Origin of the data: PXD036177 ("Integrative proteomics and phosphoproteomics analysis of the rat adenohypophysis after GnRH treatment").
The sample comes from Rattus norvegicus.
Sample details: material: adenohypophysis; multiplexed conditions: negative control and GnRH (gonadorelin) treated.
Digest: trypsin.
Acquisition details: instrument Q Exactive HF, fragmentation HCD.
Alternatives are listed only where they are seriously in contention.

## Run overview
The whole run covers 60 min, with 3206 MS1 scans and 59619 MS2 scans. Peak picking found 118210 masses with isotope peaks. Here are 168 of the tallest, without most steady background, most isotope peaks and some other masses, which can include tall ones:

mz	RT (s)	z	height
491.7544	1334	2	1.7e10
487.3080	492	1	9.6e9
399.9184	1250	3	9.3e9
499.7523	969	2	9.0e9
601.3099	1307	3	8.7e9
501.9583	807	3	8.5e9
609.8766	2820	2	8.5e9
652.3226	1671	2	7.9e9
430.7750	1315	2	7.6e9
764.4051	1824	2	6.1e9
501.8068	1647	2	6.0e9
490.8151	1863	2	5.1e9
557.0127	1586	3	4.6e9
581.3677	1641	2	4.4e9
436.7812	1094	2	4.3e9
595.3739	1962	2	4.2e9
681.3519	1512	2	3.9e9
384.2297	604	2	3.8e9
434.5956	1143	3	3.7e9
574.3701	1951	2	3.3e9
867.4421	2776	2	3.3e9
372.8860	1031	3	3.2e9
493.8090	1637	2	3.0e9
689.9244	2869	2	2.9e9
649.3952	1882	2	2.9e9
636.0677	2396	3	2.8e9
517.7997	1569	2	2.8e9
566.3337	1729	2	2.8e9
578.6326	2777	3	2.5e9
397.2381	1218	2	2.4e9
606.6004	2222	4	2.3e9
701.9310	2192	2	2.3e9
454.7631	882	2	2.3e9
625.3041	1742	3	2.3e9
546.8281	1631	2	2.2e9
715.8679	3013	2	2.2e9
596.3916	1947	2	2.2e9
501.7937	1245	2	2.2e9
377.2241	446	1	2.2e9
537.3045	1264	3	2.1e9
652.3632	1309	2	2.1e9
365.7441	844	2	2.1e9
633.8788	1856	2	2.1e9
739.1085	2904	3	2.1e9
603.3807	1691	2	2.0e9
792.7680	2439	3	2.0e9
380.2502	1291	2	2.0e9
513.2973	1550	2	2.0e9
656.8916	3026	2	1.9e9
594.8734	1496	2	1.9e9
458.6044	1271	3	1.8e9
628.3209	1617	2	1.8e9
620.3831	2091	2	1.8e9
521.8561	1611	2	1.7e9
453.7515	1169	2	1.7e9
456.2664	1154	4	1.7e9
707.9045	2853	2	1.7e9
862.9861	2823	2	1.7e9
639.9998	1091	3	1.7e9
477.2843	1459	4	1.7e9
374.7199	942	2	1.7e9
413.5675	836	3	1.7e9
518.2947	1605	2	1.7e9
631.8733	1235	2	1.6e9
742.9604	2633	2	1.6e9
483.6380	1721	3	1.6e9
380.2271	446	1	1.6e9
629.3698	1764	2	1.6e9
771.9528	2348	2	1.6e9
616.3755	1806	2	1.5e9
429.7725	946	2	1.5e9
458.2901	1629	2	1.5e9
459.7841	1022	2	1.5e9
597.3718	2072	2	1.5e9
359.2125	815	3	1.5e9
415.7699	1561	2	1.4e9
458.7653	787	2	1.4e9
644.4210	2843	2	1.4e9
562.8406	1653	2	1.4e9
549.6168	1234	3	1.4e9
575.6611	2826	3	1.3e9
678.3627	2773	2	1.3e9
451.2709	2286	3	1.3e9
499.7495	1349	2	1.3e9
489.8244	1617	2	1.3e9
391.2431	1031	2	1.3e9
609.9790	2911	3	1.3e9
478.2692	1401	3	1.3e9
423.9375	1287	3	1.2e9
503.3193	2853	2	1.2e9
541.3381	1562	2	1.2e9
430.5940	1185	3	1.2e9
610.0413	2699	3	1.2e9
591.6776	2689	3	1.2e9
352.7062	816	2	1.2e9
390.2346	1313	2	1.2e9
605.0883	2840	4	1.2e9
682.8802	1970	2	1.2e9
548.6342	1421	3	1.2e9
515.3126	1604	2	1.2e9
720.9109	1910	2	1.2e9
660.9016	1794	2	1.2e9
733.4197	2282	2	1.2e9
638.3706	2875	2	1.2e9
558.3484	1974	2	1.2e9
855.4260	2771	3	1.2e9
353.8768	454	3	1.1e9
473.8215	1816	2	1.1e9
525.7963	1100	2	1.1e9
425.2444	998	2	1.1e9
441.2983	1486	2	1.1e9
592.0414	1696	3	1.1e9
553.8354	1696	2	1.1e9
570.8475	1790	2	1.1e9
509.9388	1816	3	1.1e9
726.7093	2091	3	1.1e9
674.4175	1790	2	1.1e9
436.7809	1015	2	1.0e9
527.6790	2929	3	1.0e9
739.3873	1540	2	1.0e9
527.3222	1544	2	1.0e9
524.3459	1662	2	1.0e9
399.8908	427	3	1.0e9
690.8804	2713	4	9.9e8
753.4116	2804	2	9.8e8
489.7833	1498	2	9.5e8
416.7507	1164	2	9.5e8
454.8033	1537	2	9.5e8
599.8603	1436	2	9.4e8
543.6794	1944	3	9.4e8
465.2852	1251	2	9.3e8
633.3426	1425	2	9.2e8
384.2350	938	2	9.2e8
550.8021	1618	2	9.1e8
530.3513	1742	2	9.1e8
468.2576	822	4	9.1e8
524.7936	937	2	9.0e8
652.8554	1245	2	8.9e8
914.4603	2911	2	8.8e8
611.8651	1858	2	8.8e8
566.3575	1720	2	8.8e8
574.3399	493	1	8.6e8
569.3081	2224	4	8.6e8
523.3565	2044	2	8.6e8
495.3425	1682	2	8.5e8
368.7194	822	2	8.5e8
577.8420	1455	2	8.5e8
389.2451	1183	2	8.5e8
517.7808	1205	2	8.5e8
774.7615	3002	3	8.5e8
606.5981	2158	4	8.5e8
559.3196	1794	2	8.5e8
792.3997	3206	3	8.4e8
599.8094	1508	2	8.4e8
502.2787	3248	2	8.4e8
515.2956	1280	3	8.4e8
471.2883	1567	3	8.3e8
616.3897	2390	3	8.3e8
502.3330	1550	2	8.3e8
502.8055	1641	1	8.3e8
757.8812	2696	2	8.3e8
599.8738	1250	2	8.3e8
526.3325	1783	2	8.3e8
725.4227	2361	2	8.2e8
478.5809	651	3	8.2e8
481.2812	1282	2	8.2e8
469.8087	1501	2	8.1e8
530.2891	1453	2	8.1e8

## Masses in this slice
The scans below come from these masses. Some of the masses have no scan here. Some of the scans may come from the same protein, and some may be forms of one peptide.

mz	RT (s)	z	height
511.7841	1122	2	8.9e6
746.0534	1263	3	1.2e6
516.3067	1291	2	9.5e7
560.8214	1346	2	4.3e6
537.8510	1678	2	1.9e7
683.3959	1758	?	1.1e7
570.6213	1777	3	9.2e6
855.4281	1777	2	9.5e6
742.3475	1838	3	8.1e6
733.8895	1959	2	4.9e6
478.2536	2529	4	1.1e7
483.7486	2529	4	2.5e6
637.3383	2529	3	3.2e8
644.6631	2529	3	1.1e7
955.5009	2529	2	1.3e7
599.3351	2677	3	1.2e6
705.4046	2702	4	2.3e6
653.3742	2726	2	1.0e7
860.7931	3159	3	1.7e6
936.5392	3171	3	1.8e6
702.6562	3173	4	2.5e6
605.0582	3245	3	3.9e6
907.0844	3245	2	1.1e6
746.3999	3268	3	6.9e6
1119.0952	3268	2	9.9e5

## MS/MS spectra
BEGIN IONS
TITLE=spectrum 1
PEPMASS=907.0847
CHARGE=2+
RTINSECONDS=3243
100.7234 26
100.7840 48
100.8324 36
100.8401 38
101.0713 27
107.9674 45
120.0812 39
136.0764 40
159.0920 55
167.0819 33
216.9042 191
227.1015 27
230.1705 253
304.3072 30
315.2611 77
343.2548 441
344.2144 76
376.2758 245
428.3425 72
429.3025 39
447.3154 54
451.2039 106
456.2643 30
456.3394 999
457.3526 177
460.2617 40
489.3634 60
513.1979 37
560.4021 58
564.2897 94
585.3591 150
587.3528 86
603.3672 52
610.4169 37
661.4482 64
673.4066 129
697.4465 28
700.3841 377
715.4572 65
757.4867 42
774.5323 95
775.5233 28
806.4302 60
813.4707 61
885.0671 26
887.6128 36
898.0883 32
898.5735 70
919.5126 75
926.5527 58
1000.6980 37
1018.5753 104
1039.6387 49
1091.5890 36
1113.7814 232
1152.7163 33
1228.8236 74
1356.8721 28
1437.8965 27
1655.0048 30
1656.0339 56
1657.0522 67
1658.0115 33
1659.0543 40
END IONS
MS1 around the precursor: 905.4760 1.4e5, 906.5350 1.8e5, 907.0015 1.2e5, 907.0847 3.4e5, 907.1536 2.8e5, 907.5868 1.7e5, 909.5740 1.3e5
Peaks accounted for:
700.3841 b4
230.1705 intact tag
376.2758 y1
1113.7814 y8
585.3591 b3
774.5323 y5
344.2144 b1
1228.8236 y9
898.5735 parent-NH3++
661.4482 y4
813.4707 b5
489.3634 y2
926.5527 b6
560.4021 y3
1039.6387 b7
429.3025 a2
1000.6980 y7
887.6128 y6
1152.7163 b8
898.0883 parent-H2O++
1356.8721 y10
1437.8965 b11
101.0713 immonium Q
Leading candidate: [+229.1629]-NLQN[+0.9840]LLILTAIK[+229.1629]
Probability: 99%
Alternative assignments: -

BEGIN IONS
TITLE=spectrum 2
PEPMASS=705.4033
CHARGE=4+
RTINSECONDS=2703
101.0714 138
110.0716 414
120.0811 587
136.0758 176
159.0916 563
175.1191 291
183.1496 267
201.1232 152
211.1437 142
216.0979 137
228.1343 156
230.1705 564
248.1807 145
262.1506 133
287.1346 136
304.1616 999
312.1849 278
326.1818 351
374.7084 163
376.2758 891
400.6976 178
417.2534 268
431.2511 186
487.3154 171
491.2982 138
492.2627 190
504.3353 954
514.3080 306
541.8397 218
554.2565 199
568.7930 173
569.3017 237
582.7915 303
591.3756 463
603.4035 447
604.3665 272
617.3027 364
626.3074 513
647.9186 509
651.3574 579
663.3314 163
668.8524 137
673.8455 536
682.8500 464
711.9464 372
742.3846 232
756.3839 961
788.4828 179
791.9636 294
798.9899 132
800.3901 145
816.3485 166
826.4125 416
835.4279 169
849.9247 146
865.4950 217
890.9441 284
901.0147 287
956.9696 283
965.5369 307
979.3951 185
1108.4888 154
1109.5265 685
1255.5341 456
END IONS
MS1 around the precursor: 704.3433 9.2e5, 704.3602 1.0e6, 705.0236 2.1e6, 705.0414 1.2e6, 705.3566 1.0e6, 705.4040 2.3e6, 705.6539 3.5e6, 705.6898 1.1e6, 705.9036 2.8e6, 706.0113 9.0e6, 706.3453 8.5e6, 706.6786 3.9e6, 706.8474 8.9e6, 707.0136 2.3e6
Peaks accounted for:
504.3353 y2
376.2758 y1
120.0811 immonium F
230.1705 intact tag
647.9186 b8++
591.3756 b7++
603.4035 y3
711.9464 b9++
965.5369 b13++
791.9636 b10++
901.0147 b12++
541.8397 b6++
865.4950 b11++
788.4828 y5
101.0714 immonium Q
287.1346 int TGQ
Leading candidate: [+229.1629]-ANVPNK[+229.1629]VIQC[+57.0215]FAETGQVQK[+229.1629]
Probability: 99%
Alternative assignments: -

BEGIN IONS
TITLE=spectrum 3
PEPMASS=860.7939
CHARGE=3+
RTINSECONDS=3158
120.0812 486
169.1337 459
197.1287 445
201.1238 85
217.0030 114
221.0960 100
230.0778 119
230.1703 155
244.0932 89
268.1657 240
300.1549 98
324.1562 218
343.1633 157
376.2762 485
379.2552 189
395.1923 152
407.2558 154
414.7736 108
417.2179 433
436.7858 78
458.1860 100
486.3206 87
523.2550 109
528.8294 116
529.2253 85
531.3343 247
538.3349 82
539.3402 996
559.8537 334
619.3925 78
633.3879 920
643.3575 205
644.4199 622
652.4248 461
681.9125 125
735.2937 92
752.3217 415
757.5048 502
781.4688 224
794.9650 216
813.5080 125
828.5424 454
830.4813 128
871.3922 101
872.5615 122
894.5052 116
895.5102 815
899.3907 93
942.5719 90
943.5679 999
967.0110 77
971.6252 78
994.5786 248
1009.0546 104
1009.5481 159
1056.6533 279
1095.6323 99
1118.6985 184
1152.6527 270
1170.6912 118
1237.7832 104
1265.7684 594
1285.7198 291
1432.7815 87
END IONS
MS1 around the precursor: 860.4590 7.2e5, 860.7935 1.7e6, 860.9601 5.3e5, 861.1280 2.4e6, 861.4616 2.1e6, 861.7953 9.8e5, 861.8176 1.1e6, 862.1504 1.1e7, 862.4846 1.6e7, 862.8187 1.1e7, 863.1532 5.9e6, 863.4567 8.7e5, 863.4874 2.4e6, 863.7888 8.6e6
Peaks accounted for:
633.3879 b7++
1265.7684 b7
120.0812 immonium F
417.2179 y4
559.8537 b6++
268.1657 int PVA
324.1562 int PPE
794.9650 b10++
1118.6985 b6
1009.5481 b14++ 13C
230.1703 intact tag
395.1923 int PPEA
830.4813 b11++
681.9125 b8++
872.5615 b4
894.5052 b12++
523.2550 int PPEAQ
1009.0546 b14++
221.0960 y2
486.3206 b5++
436.7858 b4++
971.6252 b5
Leading candidate: [+229.1629]-K[+229.1629]AVDVFFPPEAQNDFPVAM
Probability: 99%
Alternative assignments: -

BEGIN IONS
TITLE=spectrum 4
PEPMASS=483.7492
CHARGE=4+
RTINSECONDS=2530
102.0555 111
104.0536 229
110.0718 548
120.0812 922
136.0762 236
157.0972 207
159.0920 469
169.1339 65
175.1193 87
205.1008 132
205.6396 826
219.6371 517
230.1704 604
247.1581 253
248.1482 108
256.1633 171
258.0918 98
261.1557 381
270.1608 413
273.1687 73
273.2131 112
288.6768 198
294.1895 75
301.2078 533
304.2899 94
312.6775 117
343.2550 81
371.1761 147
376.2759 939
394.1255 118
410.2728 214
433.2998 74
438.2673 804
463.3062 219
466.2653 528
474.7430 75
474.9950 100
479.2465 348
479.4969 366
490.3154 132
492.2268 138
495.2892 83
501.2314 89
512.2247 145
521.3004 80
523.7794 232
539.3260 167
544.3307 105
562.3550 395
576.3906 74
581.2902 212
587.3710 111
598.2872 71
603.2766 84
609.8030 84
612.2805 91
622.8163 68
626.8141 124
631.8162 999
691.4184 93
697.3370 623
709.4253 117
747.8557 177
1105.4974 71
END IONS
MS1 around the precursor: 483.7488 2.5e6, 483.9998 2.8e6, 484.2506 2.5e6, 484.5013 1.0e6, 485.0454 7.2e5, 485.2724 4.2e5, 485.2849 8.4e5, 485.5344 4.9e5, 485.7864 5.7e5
Peaks accounted for:
631.8162 y8++
376.2759 y1
120.0812 immonium F
438.2673 b2
697.3370 y9++
230.1704 intact tag
110.0718 immonium H
301.2078 b1
219.6371 b2++
159.0920 immonium W
270.1608 b3++
562.3550 y2
261.1557 b3-H2O++
479.4969 parent-NH3++++
479.2465 parent-H2O++++
523.7794 y6++
104.0536 immonium M
410.2728 a2
581.2902 y7++
747.8557 y10++
512.2247 b7++
709.4253 y3
273.2131 a1
691.4184 y3-H2O
612.2805 b9++
603.2766 b9-H2O++
521.3004 b3-H2O
273.1687 y2-NH3++
622.8163 y8-H2O++
Leading candidate: [+229.1629]-AHTMTDDVTFWK[+229.1629], carrying a sodium ion in place of a proton (+21.982 Da) at an undetermined site
Probability: 90%
Alternative assignments: -

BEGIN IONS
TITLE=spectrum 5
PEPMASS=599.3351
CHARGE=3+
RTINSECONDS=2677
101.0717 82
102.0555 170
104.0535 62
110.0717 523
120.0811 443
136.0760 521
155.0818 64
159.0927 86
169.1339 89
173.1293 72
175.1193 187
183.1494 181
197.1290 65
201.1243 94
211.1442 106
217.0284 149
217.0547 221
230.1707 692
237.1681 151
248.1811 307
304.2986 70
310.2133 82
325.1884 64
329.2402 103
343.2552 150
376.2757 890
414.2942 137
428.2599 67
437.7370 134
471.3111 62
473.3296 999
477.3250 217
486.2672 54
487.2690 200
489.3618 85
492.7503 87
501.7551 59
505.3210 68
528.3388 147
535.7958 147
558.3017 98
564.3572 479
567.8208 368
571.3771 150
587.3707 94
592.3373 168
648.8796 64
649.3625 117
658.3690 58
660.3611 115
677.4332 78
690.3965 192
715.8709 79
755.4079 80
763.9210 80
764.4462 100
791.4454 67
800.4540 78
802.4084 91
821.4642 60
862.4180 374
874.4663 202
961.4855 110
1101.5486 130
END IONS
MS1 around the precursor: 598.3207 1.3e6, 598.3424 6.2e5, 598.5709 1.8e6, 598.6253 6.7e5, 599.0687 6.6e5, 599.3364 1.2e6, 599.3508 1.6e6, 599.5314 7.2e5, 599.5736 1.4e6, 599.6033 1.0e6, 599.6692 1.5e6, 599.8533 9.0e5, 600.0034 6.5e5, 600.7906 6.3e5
Peaks accounted for:
376.2757 y1
230.1707 intact tag
564.3572 y3
862.4180 b6
477.3250 y2
102.0555 immonium E
1101.5486 b9-H2O
660.3611 b4
961.4855 b7
677.4332 y4
104.0535 immonium M
Leading candidate: [+229.1629]-MEGLSDVASISTK[+229.1629]
Probability: 99%
Alternative assignments: -

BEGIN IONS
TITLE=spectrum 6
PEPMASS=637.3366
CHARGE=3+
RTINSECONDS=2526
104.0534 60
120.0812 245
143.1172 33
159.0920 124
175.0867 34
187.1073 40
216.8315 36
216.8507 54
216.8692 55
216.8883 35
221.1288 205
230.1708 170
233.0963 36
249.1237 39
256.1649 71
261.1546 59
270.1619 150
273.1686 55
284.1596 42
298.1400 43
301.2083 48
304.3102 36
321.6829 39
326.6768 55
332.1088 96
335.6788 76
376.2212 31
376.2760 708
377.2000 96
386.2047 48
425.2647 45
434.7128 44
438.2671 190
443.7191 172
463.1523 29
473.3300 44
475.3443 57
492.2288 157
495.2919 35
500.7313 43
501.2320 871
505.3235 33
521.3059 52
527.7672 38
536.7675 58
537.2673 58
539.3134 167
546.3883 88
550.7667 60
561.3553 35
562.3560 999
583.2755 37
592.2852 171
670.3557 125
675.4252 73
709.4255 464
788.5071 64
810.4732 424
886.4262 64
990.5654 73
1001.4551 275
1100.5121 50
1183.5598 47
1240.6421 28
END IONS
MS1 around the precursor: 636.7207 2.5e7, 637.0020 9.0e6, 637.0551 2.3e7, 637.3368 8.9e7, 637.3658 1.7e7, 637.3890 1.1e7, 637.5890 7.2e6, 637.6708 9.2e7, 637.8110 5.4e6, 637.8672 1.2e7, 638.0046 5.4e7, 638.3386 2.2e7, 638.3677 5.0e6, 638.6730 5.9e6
Relative to scan 4, this peptide measures about 21.98 Da lighter. The peaks in common include that scan's b1, b2, b3++, y1, y2 and y3. Moved by the same mass, divided by the ion's charge: that scan's b7++ to 501.2320.
Peaks accounted for:
562.3560 y2
501.2320 b7++
376.2760 y1
709.4255 y3
810.4732 y4
1001.4551 b7
120.0812 immonium F
221.1288 int TF-CO
438.2671 b2
443.7191 b6++
592.2852 b9-H2O++
230.1708 intact tag
539.3134 b3
492.2288 b7-H2O++
270.1619 b3++
670.3557 b4
159.0920 immonium W
377.2000 b5-H2O++
332.1088 int TDD
335.6788 b4++
886.4262 b6
104.0534 immonium M
550.7667 b8++
261.1546 b3-H2O++
537.2673 y11+++
326.6768 b4-H2O++
273.1686 y2-NH3++
521.3059 b3-H2O
386.2047 b5++
301.2083 b1
1183.5598 b9-H2O
434.7128 b6-H2O++
249.1237 int TF
233.0963 int TM
463.1523 int MTDD
1240.6421 y8
Leading candidate: [+229.1629]-AHTMTDDVTFWK[+229.1629]
Probability: 99%
Alternative assignments: -

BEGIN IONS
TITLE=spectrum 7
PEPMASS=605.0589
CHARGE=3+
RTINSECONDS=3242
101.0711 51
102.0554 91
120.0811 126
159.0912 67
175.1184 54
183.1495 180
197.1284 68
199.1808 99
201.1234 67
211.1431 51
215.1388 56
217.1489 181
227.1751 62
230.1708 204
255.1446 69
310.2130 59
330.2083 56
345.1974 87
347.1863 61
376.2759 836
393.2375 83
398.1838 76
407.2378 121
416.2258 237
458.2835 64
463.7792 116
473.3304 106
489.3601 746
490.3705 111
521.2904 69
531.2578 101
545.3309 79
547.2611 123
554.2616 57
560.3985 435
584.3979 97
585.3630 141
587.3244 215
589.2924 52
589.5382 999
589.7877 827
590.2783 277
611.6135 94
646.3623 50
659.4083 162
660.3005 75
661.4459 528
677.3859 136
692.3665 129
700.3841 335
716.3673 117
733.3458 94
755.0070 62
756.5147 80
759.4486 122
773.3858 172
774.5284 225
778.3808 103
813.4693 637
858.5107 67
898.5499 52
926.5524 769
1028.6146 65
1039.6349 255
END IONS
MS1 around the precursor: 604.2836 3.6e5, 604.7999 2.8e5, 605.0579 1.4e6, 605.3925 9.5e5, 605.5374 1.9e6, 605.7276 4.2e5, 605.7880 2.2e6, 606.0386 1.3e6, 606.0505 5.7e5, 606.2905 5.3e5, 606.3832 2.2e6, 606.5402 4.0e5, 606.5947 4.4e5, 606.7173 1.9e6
Same neutral mass as scan 1, in a different charge state and at about the same time. A modification may sit on another residue here, which would move the fragments between the two sites. The peaks in common include that scan's b5, b6, b7, y1, y2, y3, y4 and y5.
Peaks accounted for:
376.2759 y1
926.5524 b6
489.3601 y2
813.4693 b5
661.4459 y4
560.3985 y3
700.3841 b4
1039.6349 b7
774.5284 y5
230.1708 intact tag
199.1808 int LL-CO
345.1974 b1
756.5147 y5-H2O
197.1284 int LT-H2O
458.2835 b2
227.1751 int LL
215.1388 int LT
101.0711 immonium Q
Leading candidate: [+229.1629]-N[+0.9840]LQNLLILTAIK[+229.1629]
Probability: 95%
Alternative assignments: [+229.1629]-NLQN[+0.9840]LLILTAIK[+229.1629] - 5%

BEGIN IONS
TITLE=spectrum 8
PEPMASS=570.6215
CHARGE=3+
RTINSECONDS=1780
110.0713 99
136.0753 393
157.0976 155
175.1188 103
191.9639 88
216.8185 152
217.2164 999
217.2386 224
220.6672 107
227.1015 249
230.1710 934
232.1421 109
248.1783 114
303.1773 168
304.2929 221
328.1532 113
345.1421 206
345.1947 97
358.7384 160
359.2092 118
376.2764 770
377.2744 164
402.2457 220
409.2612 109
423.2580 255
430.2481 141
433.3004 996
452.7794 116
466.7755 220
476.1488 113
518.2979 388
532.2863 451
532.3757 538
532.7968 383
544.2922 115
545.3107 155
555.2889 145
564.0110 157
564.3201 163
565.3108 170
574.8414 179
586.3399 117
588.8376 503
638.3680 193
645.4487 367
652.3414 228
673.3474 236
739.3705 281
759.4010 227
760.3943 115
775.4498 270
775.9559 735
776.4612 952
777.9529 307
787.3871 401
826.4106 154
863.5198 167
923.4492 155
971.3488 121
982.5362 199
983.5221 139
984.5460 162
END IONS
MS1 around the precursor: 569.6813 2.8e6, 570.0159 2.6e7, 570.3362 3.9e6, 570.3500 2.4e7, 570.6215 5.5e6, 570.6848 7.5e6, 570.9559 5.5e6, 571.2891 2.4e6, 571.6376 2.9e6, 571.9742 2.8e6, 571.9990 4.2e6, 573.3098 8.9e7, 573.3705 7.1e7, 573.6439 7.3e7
Peaks accounted for:
230.1710 intact tag
787.3871 b5
136.0753 immonium Y
739.3705 y7
673.3474 b4
652.3414 y6
759.4010 a5
402.2457 y4
565.3108 y5
303.1773 y3
923.4492 y9
826.4106 y8
430.2481 b2
359.2092 b1
232.1421 y2
175.1188 y1
Leading candidate: [+229.1629]-EAWGNPSSSYVAGR
Probability: 99%
Alternative assignments: -

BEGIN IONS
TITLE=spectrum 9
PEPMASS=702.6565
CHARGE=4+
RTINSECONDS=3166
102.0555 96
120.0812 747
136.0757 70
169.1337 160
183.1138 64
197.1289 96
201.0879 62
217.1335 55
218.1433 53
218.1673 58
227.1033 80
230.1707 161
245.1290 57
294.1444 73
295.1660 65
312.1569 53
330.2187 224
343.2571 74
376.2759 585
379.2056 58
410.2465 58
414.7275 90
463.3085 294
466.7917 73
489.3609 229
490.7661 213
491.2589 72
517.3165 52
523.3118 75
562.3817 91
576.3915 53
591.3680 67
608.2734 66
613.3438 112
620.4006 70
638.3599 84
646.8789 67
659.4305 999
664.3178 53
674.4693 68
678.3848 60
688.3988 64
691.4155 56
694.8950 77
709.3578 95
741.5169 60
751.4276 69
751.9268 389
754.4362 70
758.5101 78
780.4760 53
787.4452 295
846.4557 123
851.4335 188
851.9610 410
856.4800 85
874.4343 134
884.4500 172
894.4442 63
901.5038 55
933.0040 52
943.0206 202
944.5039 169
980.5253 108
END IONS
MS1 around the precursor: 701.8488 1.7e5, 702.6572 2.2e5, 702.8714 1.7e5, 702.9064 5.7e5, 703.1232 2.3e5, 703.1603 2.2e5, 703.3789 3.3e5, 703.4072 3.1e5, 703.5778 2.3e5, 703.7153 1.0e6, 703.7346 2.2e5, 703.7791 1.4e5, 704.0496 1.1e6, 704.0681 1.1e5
Peaks accounted for:
659.4305 y4
120.0812 immonium F
376.2759 y1
851.9610 b13++
751.9268 b11++
787.4452 b12++
463.3085 y2
330.2187 y4++
943.0206 b15-H2O++
230.1707 intact tag
169.1337 int VP-CO
197.1289 int VP
102.0555 immonium E
562.3817 y3
638.3599 b9++
758.5101 y5
343.2571 b1
466.7917 b6++
201.0879 int AE
410.2465 b5++
901.5038 b14++
Leading candidate: [+229.1629]-LPLEHLVEDQVAEVTFVPVSK[+229.1629]
Probability: 99%
Alternative assignments: -

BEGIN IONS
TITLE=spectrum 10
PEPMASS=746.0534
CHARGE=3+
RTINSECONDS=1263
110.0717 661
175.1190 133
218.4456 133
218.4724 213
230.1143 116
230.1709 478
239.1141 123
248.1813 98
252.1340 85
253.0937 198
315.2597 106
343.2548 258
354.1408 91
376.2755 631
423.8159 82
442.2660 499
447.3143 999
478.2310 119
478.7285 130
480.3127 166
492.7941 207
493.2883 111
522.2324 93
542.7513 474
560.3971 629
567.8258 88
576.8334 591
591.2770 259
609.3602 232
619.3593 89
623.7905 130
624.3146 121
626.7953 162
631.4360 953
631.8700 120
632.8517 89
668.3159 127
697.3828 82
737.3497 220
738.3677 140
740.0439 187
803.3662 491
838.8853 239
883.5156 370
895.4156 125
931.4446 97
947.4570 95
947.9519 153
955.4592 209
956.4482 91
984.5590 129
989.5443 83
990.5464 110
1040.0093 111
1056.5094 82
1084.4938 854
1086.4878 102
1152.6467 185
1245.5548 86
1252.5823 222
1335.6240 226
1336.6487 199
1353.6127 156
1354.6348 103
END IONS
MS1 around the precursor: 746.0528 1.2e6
Peaks accounted for:
447.3143 y2
631.4360 y4
1084.4938 b7
110.0717 immonium H
376.2755 y1
560.3971 y3
576.8334 y9++
442.2660 y6++
803.3662 b12++
230.1709 intact tag
542.7513 b7++
883.5156 y6
591.2770 b8++
343.2548 b1
838.8853 b13++
609.3602 b3
1335.6240 b10-H2O
1252.5823 b9
955.4592 b6
492.7941 y7++
253.0937 int HN[+0.9840]
740.0439 parent-H2O+++
1152.6467 y9
480.3127 b2
626.7953 b9++
1353.6127 b10
947.9519 y15++ 13C
478.7285 b6++ 13C
984.5590 y7
668.3159 b10-H2O++
895.4156 b14++
239.1141 int TH
478.2310 b6++
315.2597 a1
947.4570 y15++
522.2324 int PATHN[+0.9840]
354.1408 int THN[+0.9840]
632.8517 y10-NH3++
567.8258 y9-H2O++
Leading candidate: [+229.1629]-IHEGC[+57.0215]EEPATHN[+0.9840]ALAK[+229.1629]
Probability: 98%
Alternative assignments: -

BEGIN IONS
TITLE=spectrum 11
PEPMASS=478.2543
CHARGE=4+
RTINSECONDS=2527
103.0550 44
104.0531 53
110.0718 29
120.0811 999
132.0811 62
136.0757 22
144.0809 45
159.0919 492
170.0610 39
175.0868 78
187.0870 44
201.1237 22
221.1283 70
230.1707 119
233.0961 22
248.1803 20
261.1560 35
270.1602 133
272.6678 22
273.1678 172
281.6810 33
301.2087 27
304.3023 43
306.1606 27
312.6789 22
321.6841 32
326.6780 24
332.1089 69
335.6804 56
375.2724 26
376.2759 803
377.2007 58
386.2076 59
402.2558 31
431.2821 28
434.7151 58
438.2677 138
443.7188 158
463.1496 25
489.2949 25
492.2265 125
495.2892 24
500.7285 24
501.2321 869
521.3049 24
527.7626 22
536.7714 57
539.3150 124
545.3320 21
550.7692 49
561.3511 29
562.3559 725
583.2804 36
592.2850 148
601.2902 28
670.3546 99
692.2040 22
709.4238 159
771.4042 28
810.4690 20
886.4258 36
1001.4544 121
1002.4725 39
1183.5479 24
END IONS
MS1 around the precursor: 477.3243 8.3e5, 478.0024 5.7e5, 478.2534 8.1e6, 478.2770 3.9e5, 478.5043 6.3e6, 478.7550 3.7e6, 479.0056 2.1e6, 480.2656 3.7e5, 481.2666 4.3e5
Same neutral mass as scan 6, in a different charge state and at about the same time. Recurring here: that scan's b6++, b7, b7++, b8++, y1, y2, y3 and y4.
Peaks accounted for:
120.0811 immonium F
501.2321 b7++
376.2759 y1
562.3559 y2
159.0919 immonium W
273.1678 y2-NH3++
709.4238 y3
443.7188 b6++
592.2850 b9-H2O++
438.2677 b2
270.1602 b3++
492.2265 b7-H2O++
539.3150 b3
1001.4544 b7
230.1707 intact tag
670.3546 b4
332.1089 int TDD
386.2076 b5++
377.2007 b5-H2O++
434.7151 b6-H2O++
335.6804 b4++
104.0531 immonium M
550.7692 b8++
886.4258 b6
261.1560 b3-H2O++
281.6810 y2++
110.0718 immonium H
601.2902 b9++
771.4042 b5
301.2087 b1
463.1496 int MTDD
521.3049 b3-H2O
326.6780 b4-H2O++
1183.5479 b9-H2O
233.0961 int TM
201.1237 int VT
545.3320 y2-NH3
810.4690 y4
Leading candidate: [+229.1629]-AHTMTDDVTFWK[+229.1629]
Probability: 99%
Alternative assignments: -

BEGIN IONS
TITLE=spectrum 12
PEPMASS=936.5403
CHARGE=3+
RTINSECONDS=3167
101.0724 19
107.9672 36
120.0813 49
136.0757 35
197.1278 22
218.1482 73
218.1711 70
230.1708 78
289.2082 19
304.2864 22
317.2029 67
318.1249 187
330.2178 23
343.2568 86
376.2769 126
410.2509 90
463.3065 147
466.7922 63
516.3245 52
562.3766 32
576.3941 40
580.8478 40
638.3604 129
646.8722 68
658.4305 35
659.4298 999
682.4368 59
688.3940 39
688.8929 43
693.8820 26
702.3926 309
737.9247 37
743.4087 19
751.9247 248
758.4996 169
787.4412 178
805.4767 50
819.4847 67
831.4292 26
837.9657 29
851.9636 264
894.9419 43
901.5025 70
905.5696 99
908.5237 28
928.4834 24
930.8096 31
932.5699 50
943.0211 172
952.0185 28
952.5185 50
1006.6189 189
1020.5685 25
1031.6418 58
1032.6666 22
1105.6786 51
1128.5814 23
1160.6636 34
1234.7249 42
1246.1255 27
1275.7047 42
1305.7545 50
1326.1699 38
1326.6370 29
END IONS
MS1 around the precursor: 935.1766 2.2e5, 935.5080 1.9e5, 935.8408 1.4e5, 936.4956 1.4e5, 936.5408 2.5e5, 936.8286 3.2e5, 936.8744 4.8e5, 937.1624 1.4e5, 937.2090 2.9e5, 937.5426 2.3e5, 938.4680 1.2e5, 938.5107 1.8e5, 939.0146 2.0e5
The same neutral mass as scan 9, in a different charge state and at about the same time. Recurring here: that scan's b13++, b14++, y1, y2, y3, y4, y4++ and y5.
Peaks accounted for:
659.4298 y4
702.3926 b10++
851.9636 b13++
751.9247 b11++
1006.6189 y7
787.4412 b12++
943.0211 b15-H2O++
758.4996 y5
463.3065 y2
638.3604 b9++
376.2769 y1
905.5696 y6
410.2509 b5++
343.2568 b1
230.1708 intact tag
901.5025 b14++
819.4847 b5
466.7922 b6++
682.4368 b4
1031.6418 b7
516.3245 b7++
1105.6786 y8
932.5699 b6
1305.7545 y10
952.5185 b15++ 13C
120.0813 immonium F
1275.7047 b9
1234.7249 y9
580.8478 b8++
562.3766 y3
952.0185 b15++
693.8820 b10-NH3++
330.2178 y4++
197.1278 int VP
743.4087 b11-NH3++
101.0724 immonium Q
Leading candidate: [+229.1629]-LPLEHLVEDQVAEVTFVPVSK[+229.1629]
Probability: 99%
Alternative assignments: -

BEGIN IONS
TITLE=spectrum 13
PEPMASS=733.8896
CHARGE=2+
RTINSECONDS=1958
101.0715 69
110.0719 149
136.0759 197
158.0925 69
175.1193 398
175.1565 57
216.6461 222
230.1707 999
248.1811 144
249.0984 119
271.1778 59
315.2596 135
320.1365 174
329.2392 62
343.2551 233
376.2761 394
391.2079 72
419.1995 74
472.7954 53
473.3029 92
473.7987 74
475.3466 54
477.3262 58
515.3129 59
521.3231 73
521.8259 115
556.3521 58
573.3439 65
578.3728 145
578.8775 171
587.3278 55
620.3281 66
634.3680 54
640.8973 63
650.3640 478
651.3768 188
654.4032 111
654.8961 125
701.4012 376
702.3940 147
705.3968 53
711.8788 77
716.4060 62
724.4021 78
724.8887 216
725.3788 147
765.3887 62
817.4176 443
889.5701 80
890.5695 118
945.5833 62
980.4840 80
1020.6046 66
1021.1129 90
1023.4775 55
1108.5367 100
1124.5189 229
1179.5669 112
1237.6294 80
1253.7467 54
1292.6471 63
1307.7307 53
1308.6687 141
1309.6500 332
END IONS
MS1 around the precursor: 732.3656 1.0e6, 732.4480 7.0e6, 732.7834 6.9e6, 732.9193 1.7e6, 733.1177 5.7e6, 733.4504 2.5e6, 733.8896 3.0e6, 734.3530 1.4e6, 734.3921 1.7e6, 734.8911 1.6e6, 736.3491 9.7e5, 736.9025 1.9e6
Peaks accounted for:
230.1707 intact tag
650.3640 y5
817.4176 b5
175.1193 y1
343.2551 b1
1124.5189 y9
724.8887 parent-H2O++
136.0759 immonium Y
702.3940 b4
725.3788 parent-NH3++
315.2596 a1
1179.5669 b8
1108.5367 b7
980.4840 b6
101.0715 immonium Q
158.0925 y1-NH3
573.3439 b3
1292.6471 b9
765.3887 y6
271.1778 y2-NH3
1023.4775 y8
Leading candidate: [+229.1629]-ITEEDYQALR
Probability: 99%
Alternative assignments: -

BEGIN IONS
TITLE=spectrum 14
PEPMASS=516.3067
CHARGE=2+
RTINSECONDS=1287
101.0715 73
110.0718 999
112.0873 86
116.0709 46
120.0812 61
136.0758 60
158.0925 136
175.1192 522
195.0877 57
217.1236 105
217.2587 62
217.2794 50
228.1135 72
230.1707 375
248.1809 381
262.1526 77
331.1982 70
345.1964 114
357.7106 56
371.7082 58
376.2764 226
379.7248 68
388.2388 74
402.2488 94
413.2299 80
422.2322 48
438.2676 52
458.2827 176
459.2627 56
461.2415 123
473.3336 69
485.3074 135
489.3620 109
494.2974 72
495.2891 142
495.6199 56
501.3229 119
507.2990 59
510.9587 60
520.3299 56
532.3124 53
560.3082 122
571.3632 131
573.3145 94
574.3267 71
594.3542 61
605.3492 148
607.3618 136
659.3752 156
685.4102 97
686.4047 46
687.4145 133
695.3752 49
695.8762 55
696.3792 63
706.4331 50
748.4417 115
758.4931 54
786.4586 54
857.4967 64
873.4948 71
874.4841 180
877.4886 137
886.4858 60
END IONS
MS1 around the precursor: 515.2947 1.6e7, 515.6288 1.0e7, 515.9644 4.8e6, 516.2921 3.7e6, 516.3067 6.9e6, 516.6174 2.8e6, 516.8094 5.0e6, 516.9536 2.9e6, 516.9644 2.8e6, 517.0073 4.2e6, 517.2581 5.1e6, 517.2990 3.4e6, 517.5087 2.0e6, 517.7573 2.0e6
Peaks accounted for:
175.1192 y1
230.1707 intact tag
458.2827 b2
158.0925 y1-NH3
687.4145 y6
571.3632 b3
461.2415 y4
345.1964 b1
685.4102 b4
112.0873 immonium R-NH3
574.3267 y5
857.4967 b6
507.2990 parent-H2O++
786.4586 b5
Leading candidate: [+229.1629]-DIINTAR
Probability: 95%
Alternative assignments: -

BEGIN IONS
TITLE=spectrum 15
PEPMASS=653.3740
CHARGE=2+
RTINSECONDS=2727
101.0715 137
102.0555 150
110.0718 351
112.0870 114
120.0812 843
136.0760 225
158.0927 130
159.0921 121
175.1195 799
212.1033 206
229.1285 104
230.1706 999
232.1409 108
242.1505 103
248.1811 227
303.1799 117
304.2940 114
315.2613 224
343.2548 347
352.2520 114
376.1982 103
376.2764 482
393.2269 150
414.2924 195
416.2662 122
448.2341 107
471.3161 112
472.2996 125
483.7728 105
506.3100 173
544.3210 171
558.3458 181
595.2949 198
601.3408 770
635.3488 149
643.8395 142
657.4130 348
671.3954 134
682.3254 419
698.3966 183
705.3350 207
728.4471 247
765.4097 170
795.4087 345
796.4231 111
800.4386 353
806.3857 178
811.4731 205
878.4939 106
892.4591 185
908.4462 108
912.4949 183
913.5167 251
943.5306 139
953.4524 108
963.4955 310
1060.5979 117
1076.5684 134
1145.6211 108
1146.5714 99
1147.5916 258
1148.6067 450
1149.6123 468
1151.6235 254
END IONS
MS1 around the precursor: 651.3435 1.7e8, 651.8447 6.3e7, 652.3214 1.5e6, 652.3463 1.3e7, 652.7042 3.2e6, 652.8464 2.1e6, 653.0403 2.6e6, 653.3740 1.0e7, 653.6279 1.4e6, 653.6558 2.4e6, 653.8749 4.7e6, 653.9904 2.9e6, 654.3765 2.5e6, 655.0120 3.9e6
Peaks accounted for:
230.1706 intact tag
120.0812 immonium F
175.1195 y1
800.4386 b6
343.2548 b1
963.4955 y9
913.5167 b7
315.2613 a1
414.2924 b2
892.4591 y8
506.3100 y4
102.0555 immonium E
393.2269 y3
635.3488 y5
671.3954 b5
158.0927 y1-NH3
1060.5979 b8
112.0870 immonium R-NH3
471.3161 b3
229.1285 y2-NH3
376.1982 y3-NH3
Leading candidate: [+229.1629]-LAGAEELFAR
Probability: 99%
Alternative assignments: -

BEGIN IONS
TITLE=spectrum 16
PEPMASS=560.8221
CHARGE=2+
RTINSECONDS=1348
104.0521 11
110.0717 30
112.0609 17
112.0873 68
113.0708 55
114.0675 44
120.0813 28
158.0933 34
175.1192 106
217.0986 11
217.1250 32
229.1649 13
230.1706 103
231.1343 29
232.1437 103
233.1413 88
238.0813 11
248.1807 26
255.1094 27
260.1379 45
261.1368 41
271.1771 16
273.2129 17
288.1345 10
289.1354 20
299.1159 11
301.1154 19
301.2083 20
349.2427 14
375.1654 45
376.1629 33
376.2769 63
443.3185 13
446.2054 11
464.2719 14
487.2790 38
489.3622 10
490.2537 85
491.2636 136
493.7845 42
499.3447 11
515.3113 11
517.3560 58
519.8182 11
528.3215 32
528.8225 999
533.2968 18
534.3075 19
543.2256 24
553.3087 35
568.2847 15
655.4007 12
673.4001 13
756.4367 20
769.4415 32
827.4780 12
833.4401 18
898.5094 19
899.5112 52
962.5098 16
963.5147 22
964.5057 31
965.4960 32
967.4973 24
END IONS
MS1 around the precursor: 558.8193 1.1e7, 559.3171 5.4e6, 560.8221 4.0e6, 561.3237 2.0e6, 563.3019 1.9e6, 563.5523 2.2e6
Peaks accounted for:
528.8225 parent-CH4SO++
175.1192 y1
230.1706 intact tag
112.0873 immonium R-NH3
158.0933 y1-NH3
769.4415 b6-CH4SO
301.2083 b1
756.4367 y7-CH4SO
833.4401 b6
273.2129 a1
271.1771 y2-NH3
673.4001 y6
655.4007 y6-H2O
104.0521 immonium M
Leading candidate: [+229.1629]-AM[+15.9949]LSANIR
Probability: 90%
Alternative assignments: -

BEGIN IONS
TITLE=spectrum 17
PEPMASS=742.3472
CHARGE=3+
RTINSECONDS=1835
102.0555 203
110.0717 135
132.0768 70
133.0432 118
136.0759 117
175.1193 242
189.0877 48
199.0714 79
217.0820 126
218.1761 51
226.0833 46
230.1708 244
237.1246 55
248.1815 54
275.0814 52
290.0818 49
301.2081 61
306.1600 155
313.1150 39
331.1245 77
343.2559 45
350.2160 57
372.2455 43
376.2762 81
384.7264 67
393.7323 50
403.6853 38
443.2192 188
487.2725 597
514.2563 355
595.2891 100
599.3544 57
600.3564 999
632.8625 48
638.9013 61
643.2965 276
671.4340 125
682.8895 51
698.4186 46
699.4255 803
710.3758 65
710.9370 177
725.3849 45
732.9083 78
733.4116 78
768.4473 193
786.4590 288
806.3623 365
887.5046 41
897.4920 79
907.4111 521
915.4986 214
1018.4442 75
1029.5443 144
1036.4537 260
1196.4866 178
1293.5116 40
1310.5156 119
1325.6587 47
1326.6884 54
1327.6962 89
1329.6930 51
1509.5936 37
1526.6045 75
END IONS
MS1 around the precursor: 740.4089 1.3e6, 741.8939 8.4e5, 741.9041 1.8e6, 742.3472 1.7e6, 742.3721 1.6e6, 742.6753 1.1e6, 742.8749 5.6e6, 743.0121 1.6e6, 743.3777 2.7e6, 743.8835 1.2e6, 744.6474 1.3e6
Peaks accounted for:
600.3564 b4
699.4255 b5
487.2725 b3
907.4111 y7
806.3623 y6
514.2563 y4
786.4590 b6
643.2965 y5
1036.4537 y8
230.1708 intact tag
175.1193 y1
915.4986 b7
102.0555 immonium E
768.4473 b6-H2O
443.2192 y3
1196.4866 y9
306.1600 y2
1029.5443 b8
110.0717 immonium H
217.0820 int SE
671.4340 a5
133.0432 immonium C(cam)
136.0759 immonium Y
897.4920 b7-H2O
199.0714 int SE-H2O
331.1245 int SEN
1018.4442 y8-H2O
1526.6045 y12
301.2081 b1
275.0814 int NC[+57.0215]
290.0818 int C[+57.0215]E
189.0877 int SE-CO
372.2455 b2
887.5046 a7
1293.5116 y10-NH3
313.1150 int SEN-H2O
403.6853 y6++
Leading candidate: [+229.1629]-AADLVSENC[+57.0215]ETYEAHMR
Probability: 99%
Alternative assignments: -

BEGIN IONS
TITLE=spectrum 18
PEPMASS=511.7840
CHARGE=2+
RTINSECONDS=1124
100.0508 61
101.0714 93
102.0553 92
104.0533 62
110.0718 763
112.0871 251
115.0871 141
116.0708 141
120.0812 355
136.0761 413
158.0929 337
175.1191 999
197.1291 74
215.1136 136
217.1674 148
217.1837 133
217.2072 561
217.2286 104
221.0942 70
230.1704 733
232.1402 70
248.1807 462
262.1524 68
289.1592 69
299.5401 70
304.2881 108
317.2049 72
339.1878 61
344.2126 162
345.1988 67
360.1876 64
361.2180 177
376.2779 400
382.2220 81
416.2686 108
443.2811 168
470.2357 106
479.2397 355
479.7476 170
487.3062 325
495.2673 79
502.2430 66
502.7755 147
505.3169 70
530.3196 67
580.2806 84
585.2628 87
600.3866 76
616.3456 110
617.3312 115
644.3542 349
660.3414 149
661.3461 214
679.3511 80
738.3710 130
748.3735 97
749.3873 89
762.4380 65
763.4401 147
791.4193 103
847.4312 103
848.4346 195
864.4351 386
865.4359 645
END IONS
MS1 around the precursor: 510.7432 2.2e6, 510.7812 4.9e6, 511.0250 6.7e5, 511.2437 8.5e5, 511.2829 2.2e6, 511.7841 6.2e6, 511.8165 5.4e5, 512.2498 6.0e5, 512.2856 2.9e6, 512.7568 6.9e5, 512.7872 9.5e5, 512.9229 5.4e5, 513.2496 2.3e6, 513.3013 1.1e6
Peaks accounted for:
175.1191 y1
230.1704 intact tag
120.0812 immonium F
644.3542 b4
158.0929 y1-NH3
112.0871 immonium R-NH3
661.3461 y6-H2O
848.4346 b6
443.2811 b2
344.2126 b1
502.7755 parent-H2O++
215.1136 y2-NH3
791.4193 b5
580.2806 y5
679.3511 y6
232.1402 y2
530.3196 b3
Leading candidate: [+229.1629]-NVSNFGR
Probability: 98%
Alternative assignments: -

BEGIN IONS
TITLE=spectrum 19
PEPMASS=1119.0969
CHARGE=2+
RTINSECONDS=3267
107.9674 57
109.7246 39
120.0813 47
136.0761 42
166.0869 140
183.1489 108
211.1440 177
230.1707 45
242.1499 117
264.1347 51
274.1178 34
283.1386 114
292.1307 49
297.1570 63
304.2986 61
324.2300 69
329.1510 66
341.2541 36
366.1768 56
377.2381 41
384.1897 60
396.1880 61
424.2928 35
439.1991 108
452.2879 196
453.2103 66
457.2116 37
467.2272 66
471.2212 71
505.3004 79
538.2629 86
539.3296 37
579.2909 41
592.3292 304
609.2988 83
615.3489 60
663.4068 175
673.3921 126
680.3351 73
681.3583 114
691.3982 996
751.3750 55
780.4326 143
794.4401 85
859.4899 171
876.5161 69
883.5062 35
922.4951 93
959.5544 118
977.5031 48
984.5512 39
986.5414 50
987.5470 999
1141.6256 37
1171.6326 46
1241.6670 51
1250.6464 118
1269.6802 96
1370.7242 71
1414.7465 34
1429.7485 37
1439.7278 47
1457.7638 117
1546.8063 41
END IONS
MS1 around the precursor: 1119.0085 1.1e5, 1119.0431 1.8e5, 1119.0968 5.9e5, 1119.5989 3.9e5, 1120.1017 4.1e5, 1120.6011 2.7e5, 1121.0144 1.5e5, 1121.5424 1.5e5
Peaks accounted for:
987.5470 b7
691.3982 b4
592.3292 b3
452.2879 int PLLQ
211.1440 int PL
663.4068 a4
859.4899 b6
780.4326 y6
166.0869 y1
673.3921 b4-H2O
959.5544 a7
1250.6464 y11
242.1499 int LQ
1457.7638 b12
283.1386 int QPG
439.1991 y3-H2O
183.1489 int PL-CO
1269.6802 b10
505.3004 b2
471.2212 int PGQTS
1370.7242 b11
324.2300 int PLL
329.1510 y2
297.1570 int PAQ
384.1897 int PGQT
615.3489 int PLLQY
264.1347 int QY-CO
292.1307 int QY
120.0813 immonium F
230.1707 intact tag
136.0761 immonium Y
579.2909 int PAQPGQ
1546.8063 y14
377.2381 b1
457.2116 y3
1141.6256 b9
Leading candidate: [+229.1629]-FQSVPAQPGQTSPLLQYF
Probability: 99%
Alternative assignments: -

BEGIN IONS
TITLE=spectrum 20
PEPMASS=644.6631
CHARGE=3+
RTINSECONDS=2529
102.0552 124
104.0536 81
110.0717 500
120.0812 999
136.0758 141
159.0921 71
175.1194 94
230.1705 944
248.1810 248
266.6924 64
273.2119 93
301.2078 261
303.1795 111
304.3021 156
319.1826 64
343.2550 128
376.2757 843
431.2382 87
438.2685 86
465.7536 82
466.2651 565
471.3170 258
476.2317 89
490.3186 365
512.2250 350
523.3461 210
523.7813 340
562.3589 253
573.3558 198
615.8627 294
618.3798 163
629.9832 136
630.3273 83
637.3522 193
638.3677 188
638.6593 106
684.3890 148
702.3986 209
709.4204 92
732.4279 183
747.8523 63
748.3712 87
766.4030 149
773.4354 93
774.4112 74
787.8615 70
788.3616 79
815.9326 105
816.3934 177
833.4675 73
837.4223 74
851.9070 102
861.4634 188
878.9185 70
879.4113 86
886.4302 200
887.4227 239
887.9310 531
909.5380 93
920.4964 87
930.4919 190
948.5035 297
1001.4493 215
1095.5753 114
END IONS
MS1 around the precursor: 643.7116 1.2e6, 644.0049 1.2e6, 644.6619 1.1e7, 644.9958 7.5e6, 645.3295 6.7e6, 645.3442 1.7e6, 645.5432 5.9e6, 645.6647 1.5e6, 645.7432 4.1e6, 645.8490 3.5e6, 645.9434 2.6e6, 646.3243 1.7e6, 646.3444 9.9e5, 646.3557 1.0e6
The same neutral mass as scan 4, in a different charge state and at about the same time. Shared peaks include scan 4's b1, b2, b7++, y1, y2, y3, y6++ and y10++.
Peaks accounted for:
120.0812 immonium F
230.1705 intact tag
376.2757 y1
110.0717 immonium H
512.2250 b7++
523.7813 y6++
301.2078 b1
562.3589 y2
886.4302 b6
816.3934 y11++
638.6593 parent-H2O+++
273.2119 a1
909.5380 y5
709.4204 y3
438.2685 b2
104.0536 immonium M
159.0921 immonium W
747.8523 y10++
Leading candidate: [+229.1629]-AHTMTDDVTFWK[+229.1629], carrying a sodium ion in place of a proton (+21.982 Da) at an undetermined site
Probability: 90%
Alternative assignments: -

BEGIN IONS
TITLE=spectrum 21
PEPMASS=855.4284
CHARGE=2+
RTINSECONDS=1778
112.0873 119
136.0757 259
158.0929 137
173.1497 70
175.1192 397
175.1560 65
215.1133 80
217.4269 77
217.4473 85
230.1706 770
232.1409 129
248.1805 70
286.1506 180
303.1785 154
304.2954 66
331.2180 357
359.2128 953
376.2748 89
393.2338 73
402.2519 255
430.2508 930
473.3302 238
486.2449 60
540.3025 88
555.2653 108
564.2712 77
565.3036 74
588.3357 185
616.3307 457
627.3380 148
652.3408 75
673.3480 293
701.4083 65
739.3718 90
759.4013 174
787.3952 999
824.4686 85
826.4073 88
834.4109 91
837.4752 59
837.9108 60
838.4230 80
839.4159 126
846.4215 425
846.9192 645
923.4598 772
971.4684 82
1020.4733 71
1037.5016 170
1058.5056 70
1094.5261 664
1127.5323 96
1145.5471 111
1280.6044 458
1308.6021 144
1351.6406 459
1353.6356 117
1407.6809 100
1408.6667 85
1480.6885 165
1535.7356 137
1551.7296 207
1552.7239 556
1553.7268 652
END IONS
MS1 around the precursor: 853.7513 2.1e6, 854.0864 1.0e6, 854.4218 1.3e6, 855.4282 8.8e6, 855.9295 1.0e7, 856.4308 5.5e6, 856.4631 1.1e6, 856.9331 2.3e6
Same neutral mass as scan 8, in a different charge state and at about the same time. The peaks in common include that scan's b5, y1, y2, y3, y6, y7, y8 and y9.
Peaks accounted for:
787.3952 b5
359.2128 b1
430.2508 b2
923.4598 y9
230.1706 intact tag
1094.5261 y11
846.9192 parent-NH3++
1351.6406 y13
1280.6044 y12
616.3307 b3
846.4215 parent-H2O++
175.1192 y1
331.2180 a1
673.3480 b4
136.0757 immonium Y
588.3357 a3
286.1506 y3-NH3
759.4013 a5
1037.5016 y10
303.1785 y3
1308.6021 b10
1535.7356 b13
158.0929 y1-NH3
232.1409 y2
112.0873 immonium R-NH3
1145.5471 b9
1407.6809 b11
1127.5323 b9-H2O
739.3718 y7
826.4073 y8
215.1133 y2-NH3
652.3408 y6
1020.4733 y10-NH3
1058.5056 b8
Leading candidate: [+229.1629]-EAWGNPSSSYVAGR
Probability: 99%
Alternative assignments: -

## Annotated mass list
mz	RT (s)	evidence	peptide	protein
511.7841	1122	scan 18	[+229.1629]-NVSNFGR	Cltc
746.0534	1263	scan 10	[+229.1629]-IHEGC[+57.0215]EEPATHN[+0.9840]ALAK[+229.1629]	Cltc
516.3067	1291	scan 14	[+229.1629]-DIINTAR	Scly
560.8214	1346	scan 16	[+229.1629]-AM[+15.9949]LSANIR	Cltc
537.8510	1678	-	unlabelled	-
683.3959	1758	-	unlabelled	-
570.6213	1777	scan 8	[+229.1629]-EAWGNPSSSYVAGR	Scly
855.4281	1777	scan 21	[+229.1629]-EAWGNPSSSYVAGR	Scly
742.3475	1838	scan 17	[+229.1629]-AADLVSENC[+57.0215]ETYEAHMR	Scly
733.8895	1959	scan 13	[+229.1629]-ITEEDYQALR	Cltc
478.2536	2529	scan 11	[+229.1629]-AHTMTDDVTFWK[+229.1629]	Cltc
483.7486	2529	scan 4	[+229.1629]-AHTMTDDVTFWK[+229.1629], carrying a sodium ion in place of a proton (+21.982 Da) at an undetermined site	Cltc
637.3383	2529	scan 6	[+229.1629]-AHTMTDDVTFWK[+229.1629]	Cltc
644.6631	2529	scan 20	[+229.1629]-AHTMTDDVTFWK[+229.1629] + a sodium ion in place of a proton (+21.982 Da) (site open)	Cltc
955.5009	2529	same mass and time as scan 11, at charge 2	[+229.1629]-AHTMTDDVTFWK[+229.1629]	Cltc
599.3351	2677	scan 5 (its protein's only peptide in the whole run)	[+229.1629]-MEGLSDVASISTK[+229.1629]	Stard4 (rests on one peptide)
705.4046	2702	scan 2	[+229.1629]-ANVPNK[+229.1629]VIQC[+57.0215]FAETGQVQK[+229.1629]	Cltc
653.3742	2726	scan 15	[+229.1629]-LAGAEELFAR	Cltc
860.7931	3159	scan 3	[+229.1629]-K[+229.1629]AVDVFFPPEAQNDFPVAM	Cltc
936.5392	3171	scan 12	[+229.1629]-LPLEHLVEDQVAEVTFVPVSK[+229.1629]	Scly
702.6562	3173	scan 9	[+229.1629]-LPLEHLVEDQVAEVTFVPVSK[+229.1629]	Scly
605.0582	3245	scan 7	[+229.1629]-N[+0.9840]LQNLLILTAIK[+229.1629] (site uncertain)	Cltc
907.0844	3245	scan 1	[+229.1629]-NLQN[+0.9840]LLILTAIK[+229.1629]	Cltc
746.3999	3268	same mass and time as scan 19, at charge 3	[+229.1629]-FQSVPAQPGQTSPLLQYF	Cltc
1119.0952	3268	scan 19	[+229.1629]-FQSVPAQPGQTSPLLQYF	Cltc

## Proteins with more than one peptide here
- Scans 1, 2, 3, 4, 6, 7, 10, 11, 13, 15, 16, 18, 19 and 20: 10 peptides of Clathrin heavy chain 1 (Cltc, P11442). These scans cover residues 101-112, 246-264, 357-366, 401-418, 482-500, 669-676, 866-881, 1023-1034, 1220-1226 and 1472-1481 of its 1675 residues.
- Scans 8, 9, 12, 14, 17 and 21: 4 peptides of Selenocysteine lyase (Scly, Q68FT9). These scans cover residues 44-57, 61-67, 138-158 and 296-312 of its 432 residues.